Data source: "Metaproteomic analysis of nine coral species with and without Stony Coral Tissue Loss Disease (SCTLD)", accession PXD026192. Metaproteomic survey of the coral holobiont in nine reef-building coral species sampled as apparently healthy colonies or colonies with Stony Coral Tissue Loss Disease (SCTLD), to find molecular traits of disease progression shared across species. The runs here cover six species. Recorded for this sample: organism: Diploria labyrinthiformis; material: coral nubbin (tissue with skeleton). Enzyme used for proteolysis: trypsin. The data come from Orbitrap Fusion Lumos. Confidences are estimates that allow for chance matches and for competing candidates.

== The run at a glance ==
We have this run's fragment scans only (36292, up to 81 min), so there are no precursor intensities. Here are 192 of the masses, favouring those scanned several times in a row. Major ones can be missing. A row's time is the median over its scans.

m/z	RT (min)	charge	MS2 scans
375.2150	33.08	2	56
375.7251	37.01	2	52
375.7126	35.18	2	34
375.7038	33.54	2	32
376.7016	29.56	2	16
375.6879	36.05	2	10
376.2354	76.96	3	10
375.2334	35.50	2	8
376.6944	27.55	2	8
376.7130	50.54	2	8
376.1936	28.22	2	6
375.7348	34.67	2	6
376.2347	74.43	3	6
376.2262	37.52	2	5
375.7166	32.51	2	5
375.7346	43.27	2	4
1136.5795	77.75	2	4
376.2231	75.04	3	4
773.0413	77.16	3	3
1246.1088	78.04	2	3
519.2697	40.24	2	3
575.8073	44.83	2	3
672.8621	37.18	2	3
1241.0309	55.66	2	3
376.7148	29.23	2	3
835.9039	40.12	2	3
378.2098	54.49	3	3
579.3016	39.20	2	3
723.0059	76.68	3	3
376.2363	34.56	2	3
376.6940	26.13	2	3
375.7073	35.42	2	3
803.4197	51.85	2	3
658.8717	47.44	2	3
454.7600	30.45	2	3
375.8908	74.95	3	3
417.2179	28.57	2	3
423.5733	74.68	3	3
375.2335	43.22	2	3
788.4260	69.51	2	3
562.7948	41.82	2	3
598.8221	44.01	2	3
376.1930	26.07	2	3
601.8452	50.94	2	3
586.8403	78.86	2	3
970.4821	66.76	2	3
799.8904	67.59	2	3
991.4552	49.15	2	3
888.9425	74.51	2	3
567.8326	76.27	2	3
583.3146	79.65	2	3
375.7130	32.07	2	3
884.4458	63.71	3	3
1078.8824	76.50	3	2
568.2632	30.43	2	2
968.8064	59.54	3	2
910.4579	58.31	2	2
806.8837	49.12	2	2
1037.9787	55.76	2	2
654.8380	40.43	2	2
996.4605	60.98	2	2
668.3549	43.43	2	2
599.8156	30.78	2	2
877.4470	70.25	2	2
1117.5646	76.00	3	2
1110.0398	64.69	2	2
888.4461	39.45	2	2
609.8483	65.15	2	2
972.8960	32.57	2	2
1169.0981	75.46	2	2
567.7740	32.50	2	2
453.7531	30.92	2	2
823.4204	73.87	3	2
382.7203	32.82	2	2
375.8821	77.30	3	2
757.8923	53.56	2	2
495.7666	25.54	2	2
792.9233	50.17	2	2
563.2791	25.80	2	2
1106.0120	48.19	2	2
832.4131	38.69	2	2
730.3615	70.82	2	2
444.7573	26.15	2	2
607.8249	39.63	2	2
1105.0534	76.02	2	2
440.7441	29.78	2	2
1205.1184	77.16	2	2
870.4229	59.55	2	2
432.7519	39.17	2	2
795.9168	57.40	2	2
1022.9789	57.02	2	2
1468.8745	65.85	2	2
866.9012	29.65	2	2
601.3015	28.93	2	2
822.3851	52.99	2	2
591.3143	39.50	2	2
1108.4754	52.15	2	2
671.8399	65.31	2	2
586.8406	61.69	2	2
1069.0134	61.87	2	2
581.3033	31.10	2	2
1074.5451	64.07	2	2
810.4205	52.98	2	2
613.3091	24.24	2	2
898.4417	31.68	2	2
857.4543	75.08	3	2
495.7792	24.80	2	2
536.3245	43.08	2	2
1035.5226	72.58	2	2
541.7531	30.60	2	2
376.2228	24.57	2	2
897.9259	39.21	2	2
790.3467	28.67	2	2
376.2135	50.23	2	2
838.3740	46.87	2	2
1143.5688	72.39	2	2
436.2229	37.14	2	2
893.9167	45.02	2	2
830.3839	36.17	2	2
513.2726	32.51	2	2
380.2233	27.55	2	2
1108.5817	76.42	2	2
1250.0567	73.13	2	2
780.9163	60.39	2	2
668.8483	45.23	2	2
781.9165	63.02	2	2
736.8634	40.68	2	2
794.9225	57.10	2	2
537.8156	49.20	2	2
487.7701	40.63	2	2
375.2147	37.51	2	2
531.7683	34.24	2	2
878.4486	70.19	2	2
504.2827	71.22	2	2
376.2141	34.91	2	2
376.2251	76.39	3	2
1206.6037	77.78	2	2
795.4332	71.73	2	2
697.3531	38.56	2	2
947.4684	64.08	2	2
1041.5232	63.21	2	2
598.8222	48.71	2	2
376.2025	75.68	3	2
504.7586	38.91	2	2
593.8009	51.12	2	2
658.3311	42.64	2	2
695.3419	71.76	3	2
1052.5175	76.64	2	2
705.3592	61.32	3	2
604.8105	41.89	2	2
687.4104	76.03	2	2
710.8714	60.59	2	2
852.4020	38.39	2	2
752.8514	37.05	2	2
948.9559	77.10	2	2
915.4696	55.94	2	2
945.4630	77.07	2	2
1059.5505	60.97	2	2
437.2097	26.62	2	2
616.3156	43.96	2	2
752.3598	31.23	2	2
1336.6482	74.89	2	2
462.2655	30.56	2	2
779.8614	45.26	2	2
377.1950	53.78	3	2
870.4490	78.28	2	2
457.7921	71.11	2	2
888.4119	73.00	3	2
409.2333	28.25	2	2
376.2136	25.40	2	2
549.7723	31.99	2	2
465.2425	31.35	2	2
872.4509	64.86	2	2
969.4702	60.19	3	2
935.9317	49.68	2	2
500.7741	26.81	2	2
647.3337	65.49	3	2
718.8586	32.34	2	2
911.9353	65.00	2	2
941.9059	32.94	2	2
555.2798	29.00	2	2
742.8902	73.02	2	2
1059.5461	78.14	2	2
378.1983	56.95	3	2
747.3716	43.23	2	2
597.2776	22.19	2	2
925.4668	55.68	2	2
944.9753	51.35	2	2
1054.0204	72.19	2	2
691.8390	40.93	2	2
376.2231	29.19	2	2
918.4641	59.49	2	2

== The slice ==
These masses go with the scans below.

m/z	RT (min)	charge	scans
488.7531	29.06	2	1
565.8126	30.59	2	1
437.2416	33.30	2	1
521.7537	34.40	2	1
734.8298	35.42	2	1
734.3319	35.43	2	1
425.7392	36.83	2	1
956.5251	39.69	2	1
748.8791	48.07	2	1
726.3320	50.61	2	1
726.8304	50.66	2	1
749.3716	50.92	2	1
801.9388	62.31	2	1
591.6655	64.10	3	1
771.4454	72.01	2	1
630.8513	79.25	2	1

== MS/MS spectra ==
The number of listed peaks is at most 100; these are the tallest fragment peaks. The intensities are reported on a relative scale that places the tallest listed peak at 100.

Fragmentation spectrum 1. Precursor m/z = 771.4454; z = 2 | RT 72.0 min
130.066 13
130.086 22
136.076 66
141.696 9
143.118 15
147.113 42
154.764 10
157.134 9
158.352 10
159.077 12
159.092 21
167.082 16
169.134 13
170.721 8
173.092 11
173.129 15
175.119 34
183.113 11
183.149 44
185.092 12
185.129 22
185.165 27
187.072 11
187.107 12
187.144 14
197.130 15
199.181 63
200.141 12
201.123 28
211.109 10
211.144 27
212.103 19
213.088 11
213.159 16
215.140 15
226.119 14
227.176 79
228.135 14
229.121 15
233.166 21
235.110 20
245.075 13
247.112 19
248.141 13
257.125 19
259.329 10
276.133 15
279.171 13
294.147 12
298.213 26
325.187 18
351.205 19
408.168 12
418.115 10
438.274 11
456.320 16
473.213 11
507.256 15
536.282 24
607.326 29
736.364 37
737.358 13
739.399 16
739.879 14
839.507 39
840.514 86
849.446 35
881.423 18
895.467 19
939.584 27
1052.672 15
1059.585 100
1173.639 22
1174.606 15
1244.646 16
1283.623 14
Sequences that fit:
1. LLAANPILEAFGNAK - 0.99
Fragment annotation: 130.086 (y1-NH3), 147.113 (y1), 199.181 (a2), 200.141 (y2-H2O), 201.123 (y2-NH3), 227.176 (b2), 257.125 (int. AAN), 276.133 (int. AFG), 298.213 (b3), 325.187 (int. NPI), 438.274 (int. NPIL), 536.282 (y5), 607.326 (y6), 736.364 (y7), 849.446 (y8), 1059.585 (y10), 1173.639 (y11)

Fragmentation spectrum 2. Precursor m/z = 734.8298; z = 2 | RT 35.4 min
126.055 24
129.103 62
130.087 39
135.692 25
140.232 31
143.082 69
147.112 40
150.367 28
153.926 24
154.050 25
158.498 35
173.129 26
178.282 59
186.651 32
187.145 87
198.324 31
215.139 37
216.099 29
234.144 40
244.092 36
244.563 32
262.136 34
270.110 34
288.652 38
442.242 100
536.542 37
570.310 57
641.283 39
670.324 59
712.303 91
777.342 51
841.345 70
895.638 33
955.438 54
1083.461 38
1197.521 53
Sequences that fit:
1. AAQNELEAM(+15.99)MESK picked at isotope +1 - 0.50
2. AAQNELEAMM(+15.99)ESK picked at isotope +1 - 0.45
Too few site-determining ions to place the modification firmly.
Fragment annotation (top candidate): 129.103 (y1-H2O), 130.087 (y1-NH3), 143.082 (b2), 147.112 (y1), 234.144 (y2), 712.303 (y6), 777.342 (y7-CH4SO), 841.345 (y7), 1083.461 (y9), 1197.521 (y10)

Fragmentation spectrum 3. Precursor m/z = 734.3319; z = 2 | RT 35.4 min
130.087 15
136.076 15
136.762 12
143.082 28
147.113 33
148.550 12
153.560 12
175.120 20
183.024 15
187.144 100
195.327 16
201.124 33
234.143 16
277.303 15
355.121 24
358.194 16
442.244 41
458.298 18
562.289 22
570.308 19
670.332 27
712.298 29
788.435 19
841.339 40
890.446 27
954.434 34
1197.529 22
Sequences that fit:
1. AAQNELEAM(+15.99)MESK - 0.55
2. AAQNELEAMM(+15.99)ESK - 0.45
Too few site-determining ions to place the modification firmly.
Fragment annotation (top candidate): 130.087 (y1-NH3), 143.082 (b2), 147.113 (y1), 234.143 (y2), 712.298 (y6), 841.339 (y7), 954.434 (y8), 1197.529 (y10)

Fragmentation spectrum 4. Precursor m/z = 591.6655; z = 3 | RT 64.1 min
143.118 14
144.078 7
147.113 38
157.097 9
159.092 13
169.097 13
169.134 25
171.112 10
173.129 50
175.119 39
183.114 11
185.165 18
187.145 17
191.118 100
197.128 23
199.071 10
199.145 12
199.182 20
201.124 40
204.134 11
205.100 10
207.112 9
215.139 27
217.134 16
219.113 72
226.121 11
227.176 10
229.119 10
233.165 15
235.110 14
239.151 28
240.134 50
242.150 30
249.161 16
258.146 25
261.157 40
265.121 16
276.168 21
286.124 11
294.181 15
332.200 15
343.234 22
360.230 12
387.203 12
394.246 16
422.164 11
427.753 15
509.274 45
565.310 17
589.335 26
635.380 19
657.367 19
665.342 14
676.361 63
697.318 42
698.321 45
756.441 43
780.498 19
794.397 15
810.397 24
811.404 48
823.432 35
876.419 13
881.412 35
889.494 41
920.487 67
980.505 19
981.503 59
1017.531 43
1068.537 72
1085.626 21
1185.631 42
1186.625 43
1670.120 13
Sequences that fit:
1. AFIQKPAPPFSGTAVNK - 0.99
Fragment annotation: 147.113 (y1), 191.118 (a2), 219.113 (b2), 258.146 (y5-NH3++), 261.157 (y2), 332.200 (b3), 360.230 (y3), 394.246 (int. KPAP), 509.274 (y10++), 589.335 (y6), 657.367 (y13++), 676.361 (y7), 756.441 (b7), 823.432 (y8), 920.487 (y9), 1017.531 (y10), 1185.631 (y12), 1186.625 (y12 13C)

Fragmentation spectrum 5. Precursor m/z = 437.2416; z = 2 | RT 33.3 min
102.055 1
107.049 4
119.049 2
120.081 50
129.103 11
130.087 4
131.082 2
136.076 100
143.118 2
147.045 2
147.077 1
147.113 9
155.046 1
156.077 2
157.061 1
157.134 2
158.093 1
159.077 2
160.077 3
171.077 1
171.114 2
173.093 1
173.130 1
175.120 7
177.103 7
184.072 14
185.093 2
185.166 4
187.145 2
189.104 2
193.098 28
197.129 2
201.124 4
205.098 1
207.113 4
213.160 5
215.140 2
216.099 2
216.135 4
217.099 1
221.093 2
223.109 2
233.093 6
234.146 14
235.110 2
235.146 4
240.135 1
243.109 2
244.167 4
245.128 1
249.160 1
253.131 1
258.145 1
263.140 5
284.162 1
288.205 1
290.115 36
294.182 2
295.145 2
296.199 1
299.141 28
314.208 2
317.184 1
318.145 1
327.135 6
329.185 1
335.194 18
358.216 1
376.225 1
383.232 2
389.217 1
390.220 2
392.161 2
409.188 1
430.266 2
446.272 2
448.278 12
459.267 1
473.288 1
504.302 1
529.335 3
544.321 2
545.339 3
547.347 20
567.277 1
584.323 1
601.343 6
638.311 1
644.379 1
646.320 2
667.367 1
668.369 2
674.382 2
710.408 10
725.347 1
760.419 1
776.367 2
Sequences that fit:
1. YYVLTSK - 0.99
Fragment annotation: 129.103 (y1-H2O), 130.087 (y1-NH3), 136.076 (imm Y), 147.113 (y1), 185.166 (int. VL-CO), 187.145 (int. LT-CO), 197.129 (int. LT-H2O), 213.160 (int. VL), 215.140 (int. LT), 216.135 (y2-H2O), 234.146 (y2), 235.146 (int. YV-CO), 263.140 (int. YV), 296.199 (int. VLT-H2O), 299.141 (a2), 314.208 (int. VLT), 317.184 (y3-H2O), 327.135 (b2), 335.194 (y3), 376.225 (int. YVL), 430.266 (y4-H2O), 448.278 (y4), 529.335 (y5-H2O), 547.347 (y5), 710.408 (y6)

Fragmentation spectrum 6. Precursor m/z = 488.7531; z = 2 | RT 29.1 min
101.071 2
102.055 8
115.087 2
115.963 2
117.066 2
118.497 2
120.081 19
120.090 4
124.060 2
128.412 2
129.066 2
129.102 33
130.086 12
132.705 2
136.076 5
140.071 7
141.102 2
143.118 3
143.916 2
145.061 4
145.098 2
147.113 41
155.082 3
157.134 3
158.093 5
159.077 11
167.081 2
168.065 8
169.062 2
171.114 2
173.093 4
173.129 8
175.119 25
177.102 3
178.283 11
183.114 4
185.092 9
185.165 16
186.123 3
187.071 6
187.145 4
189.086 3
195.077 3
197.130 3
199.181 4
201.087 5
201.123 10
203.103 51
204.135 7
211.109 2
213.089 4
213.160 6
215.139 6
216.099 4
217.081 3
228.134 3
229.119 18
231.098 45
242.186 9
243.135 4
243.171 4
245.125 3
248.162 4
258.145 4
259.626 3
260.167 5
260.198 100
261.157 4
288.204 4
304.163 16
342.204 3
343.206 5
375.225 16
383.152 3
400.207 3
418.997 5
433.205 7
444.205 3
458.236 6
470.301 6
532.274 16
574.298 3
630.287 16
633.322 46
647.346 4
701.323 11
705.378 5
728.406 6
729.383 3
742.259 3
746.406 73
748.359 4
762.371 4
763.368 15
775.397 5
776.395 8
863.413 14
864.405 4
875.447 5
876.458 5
Sequences that fit:
1. TELGNSDLK - 0.90
Fragment annotation: 102.055 (imm E), 129.102 (y1-H2O), 130.086 (y1-NH3), 143.118 (int. LG-CO), 147.113 (y1), 171.114 (int. LG), 201.123 (int. DL-CO), 203.103 (a2), 213.089 (b2-H2O), 215.139 (int. EL-CO), 229.119 (int. DL), 231.098 (b2), 242.186 (y2-H2O), 243.135 (int. EL), 243.171 (y2-NH3), 260.198 (y2), 375.225 (y3), 633.322 (y6), 729.383 (y7-NH3), 746.406 (y7), 875.447 (y8)

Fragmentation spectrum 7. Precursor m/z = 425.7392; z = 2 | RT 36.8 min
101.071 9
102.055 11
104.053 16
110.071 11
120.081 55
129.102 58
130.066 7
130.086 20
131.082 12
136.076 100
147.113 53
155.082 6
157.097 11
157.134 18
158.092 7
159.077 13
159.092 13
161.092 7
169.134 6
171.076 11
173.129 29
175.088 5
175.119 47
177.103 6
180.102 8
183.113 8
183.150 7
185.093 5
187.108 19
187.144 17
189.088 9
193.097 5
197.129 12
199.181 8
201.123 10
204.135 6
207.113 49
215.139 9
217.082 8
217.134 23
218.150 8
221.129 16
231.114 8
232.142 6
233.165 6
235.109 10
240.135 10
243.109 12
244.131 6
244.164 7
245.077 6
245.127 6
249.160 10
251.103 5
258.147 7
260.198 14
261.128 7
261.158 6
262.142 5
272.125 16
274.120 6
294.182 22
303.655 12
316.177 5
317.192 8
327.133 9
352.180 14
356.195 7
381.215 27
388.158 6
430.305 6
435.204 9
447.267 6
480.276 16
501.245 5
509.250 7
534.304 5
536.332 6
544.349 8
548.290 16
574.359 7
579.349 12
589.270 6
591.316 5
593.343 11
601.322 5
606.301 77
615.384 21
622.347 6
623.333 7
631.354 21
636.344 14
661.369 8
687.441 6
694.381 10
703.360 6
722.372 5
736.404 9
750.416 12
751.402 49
Sequences that fit:
1. VGDVVSFK - 0.99
Fragment annotation: 120.081 (imm F), 129.102 (a2), 130.086 (y1-NH3), 147.113 (y1), 157.097 (b2), 244.131 (a3), 272.125 (b3), 294.182 (y2), 381.215 (y3), 480.276 (y4), 579.349 (y5), 694.381 (y6), 751.402 (y7)

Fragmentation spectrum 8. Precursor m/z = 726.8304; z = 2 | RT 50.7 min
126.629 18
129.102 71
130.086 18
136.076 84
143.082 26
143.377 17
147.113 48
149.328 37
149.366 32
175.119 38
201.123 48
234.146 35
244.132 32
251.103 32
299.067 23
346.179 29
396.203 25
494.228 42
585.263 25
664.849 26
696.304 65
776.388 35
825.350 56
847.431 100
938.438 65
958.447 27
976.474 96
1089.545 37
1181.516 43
Sequences that fit:
1. AAQNELEAMMESK picked at isotope +1 - 0.95
Fragment annotation: 129.102 (y1-H2O), 130.086 (y1-NH3), 143.082 (b2), 147.113 (y1), 234.146 (y2), 494.228 (y4), 696.304 (y6), 825.350 (y7), 938.438 (y8), 958.447 (b9), 1181.516 (y10)

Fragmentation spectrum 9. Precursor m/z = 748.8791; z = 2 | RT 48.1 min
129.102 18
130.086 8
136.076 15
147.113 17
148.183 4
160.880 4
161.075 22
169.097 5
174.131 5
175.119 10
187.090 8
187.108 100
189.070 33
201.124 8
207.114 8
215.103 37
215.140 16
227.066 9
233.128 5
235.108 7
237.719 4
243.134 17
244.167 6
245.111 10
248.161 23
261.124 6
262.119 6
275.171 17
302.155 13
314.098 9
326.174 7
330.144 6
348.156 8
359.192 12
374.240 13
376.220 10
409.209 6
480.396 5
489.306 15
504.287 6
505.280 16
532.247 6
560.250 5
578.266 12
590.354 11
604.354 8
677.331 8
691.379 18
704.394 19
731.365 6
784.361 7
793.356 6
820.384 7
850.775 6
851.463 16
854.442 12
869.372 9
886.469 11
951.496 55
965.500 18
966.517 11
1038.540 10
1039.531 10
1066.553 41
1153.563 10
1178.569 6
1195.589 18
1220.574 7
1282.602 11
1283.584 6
Sequences that fit:
1. GMLETNFNTLQTK - 0.99
Fragment annotation: 129.102 (y1-H2O), 130.086 (y1-NH3), 147.113 (y1), 161.075 (a2), 189.070 (b2), 248.161 (y2), 302.155 (b3), 359.192 (y3-NH3), 376.220 (y3), 489.306 (y4), 532.247 (b5), 590.354 (y5), 704.394 (y6), 793.356 (b7), 851.463 (y7), 965.500 (y8), 1066.553 (y9), 1178.569 (y10-NH3), 1195.589 (y10)

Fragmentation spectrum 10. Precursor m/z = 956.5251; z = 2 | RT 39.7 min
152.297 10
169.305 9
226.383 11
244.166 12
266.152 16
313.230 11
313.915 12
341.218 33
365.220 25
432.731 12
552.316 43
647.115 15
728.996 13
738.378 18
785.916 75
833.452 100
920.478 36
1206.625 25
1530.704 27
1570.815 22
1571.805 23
Sequences that fit:
1. VLQPPAVSQASPPSPGGPPK picked at isotope +1 - 0.90
Fragment annotation: 244.166 (y2), 266.152 (int. PPA), 341.218 (b3), 365.220 (int. PPAV), 552.316 (y6), 785.916 (y17++), 833.452 (y9), 920.478 (y10), 1570.815 (b17)

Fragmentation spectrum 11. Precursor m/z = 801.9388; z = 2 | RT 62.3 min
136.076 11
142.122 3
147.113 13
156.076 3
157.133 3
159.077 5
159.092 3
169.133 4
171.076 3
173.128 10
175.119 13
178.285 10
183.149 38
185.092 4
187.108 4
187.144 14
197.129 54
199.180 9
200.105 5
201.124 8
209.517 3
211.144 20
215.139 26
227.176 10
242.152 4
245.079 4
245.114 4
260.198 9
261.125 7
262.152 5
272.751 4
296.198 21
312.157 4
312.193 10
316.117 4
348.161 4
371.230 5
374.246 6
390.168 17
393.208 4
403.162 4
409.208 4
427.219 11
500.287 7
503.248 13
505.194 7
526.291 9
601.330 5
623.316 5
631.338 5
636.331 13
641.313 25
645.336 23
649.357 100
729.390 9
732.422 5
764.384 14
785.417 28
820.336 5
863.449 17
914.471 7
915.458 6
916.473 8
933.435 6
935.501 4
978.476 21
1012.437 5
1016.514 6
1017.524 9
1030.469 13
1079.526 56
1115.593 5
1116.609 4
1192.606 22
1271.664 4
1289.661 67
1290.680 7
Sequences that fit:
1. ITVPLTN(+0.98)VDPYELK - 0.99
Fragment annotation: 136.076 (imm Y), 147.113 (y1), 173.128 (int. TV-CO), 183.149 (int. PL-CO), 187.144 (a2), 197.129 (b2-H2O), 201.124 (int. TV), 211.144 (int. PL), 215.139 (b2), 260.198 (y2), 261.125 (int. PY), 296.198 (b3-H2O), 312.157 (int. VDP), 312.193 (int. PLT), 371.230 (y3-H2O), 390.168 (int. PYE), 427.219 (int. PLTN(+0.98)), 503.248 (int. PYEL), 505.194 (int. DPYE), 526.291 (int. PLTN(+0.98)V), 631.338 (y5-H2O), 636.331 (y11-H2O++), 641.313 (int. PLTN(+0.98)VD), 645.336 (y11++), 649.357 (y5), 764.384 (y6), 863.449 (y7), 978.476 (y8), 1079.526 (y9), 1192.606 (y10), 1271.664 (y11-H2O), 1289.661 (y11)

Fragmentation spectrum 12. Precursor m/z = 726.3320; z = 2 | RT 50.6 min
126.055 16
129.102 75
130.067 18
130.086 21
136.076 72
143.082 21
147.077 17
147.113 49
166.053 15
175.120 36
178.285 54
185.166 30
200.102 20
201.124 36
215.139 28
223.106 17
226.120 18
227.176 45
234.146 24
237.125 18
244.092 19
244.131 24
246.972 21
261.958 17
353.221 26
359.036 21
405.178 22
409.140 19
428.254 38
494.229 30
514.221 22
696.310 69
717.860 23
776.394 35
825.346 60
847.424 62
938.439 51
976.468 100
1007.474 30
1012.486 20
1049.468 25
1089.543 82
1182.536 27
Sequences that fit:
1. AAQNELEAMMESK - 0.99
Fragment annotation: 129.102 (y1-H2O), 130.086 (y1-NH3), 143.082 (b2), 147.113 (y1), 234.146 (y2), 494.229 (y4), 514.221 (b5), 696.310 (y6), 825.346 (y7), 938.439 (y8), 1049.468 (y9-H2O)

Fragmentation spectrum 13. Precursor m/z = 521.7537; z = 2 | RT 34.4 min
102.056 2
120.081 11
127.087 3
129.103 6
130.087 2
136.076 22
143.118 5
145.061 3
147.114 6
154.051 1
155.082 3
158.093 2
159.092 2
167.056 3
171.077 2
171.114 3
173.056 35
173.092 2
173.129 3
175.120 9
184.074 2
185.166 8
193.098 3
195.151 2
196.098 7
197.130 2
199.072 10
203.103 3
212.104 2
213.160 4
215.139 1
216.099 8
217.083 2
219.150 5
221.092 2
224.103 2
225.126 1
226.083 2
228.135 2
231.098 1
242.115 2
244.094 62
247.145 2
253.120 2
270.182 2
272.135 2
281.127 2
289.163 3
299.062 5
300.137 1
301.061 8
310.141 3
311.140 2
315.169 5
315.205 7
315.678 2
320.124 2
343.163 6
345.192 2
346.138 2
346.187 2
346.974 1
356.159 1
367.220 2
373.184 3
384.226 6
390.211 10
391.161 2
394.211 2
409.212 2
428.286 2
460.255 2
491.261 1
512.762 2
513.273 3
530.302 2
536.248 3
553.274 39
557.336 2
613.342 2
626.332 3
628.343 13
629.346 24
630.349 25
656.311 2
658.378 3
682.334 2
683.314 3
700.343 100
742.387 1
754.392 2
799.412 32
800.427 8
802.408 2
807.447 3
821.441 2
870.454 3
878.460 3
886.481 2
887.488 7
Sequences that fit:
1. DGAVFYTNR - 0.99
Fragment annotation: 120.081 (imm F), 136.076 (imm Y), 143.118 (int. AV-CO), 145.061 (a2), 158.093 (y1-NH3), 171.114 (int. AV), 173.056 (b2), 175.120 (y1), 216.099 (a3), 219.150 (int. VF-CO), 226.083 (b3-H2O), 228.135 (int. GAV), 244.094 (b3), 247.145 (int. VF), 272.135 (y2-NH3), 289.163 (y2), 311.140 (int. FY), 315.169 (a4), 343.163 (b4), 373.184 (y3-NH3), 390.211 (y3), 536.248 (y4-NH3), 553.274 (y4), 682.334 (y5-H2O), 683.314 (y5-NH3), 700.343 (y5), 799.412 (y6), 870.454 (y7)

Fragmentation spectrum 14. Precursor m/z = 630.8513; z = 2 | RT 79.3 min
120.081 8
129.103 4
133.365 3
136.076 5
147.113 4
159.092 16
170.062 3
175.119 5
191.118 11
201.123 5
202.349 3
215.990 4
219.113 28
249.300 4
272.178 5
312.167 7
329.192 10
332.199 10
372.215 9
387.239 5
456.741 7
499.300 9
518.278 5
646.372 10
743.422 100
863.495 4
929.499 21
Sequences that fit:
1. AFIWPFGLPGR - 0.99
Fragment annotation: 120.081 (imm F), 159.092 (imm W), 175.119 (y1), 191.118 (a2), 219.113 (b2), 312.167 (y3-NH3), 329.192 (y3), 332.199 (b3), 372.215 (y7++), 456.741 (y8-NH3++), 499.300 (y5), 518.278 (b4), 646.372 (y6), 743.422 (y7), 929.499 (y8)

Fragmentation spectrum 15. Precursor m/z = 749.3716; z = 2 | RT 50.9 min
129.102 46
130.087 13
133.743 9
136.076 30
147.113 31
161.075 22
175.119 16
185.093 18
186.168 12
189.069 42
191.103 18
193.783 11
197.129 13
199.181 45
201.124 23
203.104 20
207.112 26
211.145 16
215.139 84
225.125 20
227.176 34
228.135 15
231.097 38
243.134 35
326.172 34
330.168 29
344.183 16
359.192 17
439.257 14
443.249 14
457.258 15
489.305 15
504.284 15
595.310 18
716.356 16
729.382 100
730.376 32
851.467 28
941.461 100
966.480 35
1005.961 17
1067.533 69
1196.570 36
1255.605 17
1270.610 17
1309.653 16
Against scan 9, the neutral mass is about 0.98 Da heavier. Shared peaks include that scan's b2, y1, y4 and y7. Moved by the same mass: scan 9's y8 to 966.480, y9 to 1067.533, y10 to 1196.570.
Sequences that fit:
1. GMLETN(+0.98)FNTLQTK - 0.95
Fragment annotation: 129.102 (y1-H2O), 130.087 (y1-NH3), 147.113 (y1), 161.075 (a2), 189.069 (b2), 344.183 (y6-NH3++), 359.192 (y3-NH3), 489.305 (y4), 851.467 (y7), 966.480 (y8), 1067.533 (y9), 1196.570 (y10), 1309.653 (y11)

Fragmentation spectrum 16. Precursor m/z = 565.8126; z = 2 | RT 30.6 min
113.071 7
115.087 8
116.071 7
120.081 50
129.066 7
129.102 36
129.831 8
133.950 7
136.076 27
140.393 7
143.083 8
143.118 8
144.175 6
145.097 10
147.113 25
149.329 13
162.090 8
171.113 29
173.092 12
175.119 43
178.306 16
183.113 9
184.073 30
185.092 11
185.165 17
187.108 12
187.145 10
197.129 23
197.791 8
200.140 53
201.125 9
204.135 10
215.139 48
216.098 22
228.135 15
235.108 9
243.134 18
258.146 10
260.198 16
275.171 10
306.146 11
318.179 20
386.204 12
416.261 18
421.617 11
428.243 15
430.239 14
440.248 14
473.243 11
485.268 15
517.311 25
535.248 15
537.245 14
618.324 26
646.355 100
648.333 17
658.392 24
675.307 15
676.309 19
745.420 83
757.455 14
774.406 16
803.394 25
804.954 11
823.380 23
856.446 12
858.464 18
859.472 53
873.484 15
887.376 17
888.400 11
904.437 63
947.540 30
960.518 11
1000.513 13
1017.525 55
Sequences that fit:
1. LGSQVETLQR - 0.99
Fragment annotation: 143.118 (a2), 171.113 (b2), 175.119 (y1), 258.146 (b3), 386.204 (b4), 416.261 (y3), 428.243 (y7-H2O++), 485.268 (b5), 517.311 (y4), 646.355 (y5), 745.420 (y6), 856.446 (y7-NH3), 873.484 (y7), 960.518 (y8), 1000.513 (y9-NH3), 1017.525 (y9)

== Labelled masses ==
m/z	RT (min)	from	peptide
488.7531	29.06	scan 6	TELGNSDLK
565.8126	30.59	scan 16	LGSQVETLQR
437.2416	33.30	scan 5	YYVLTSK
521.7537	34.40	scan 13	DGAVFYTNR
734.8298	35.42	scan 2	AAQNELEAM(+15.99)MESK picked at isotope +1 (site uncertain)
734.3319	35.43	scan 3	AAQNELEAM(+15.99)MESK (site uncertain)
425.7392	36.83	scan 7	VGDVVSFK
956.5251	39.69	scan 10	VLQPPAVSQASPPSPGGPPK picked at isotope +1
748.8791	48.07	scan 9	GMLETNFNTLQTK
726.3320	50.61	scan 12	AAQNELEAMMESK
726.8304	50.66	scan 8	AAQNELEAMMESK picked at isotope +1
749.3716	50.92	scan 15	GMLETN(+0.98)FNTLQTK
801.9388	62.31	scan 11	ITVPLTN(+0.98)VDPYELK
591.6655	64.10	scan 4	AFIQKPAPPFSGTAVNK
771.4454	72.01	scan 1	LLAANPILEAFGNAK
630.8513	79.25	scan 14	AFIWPFGLPGR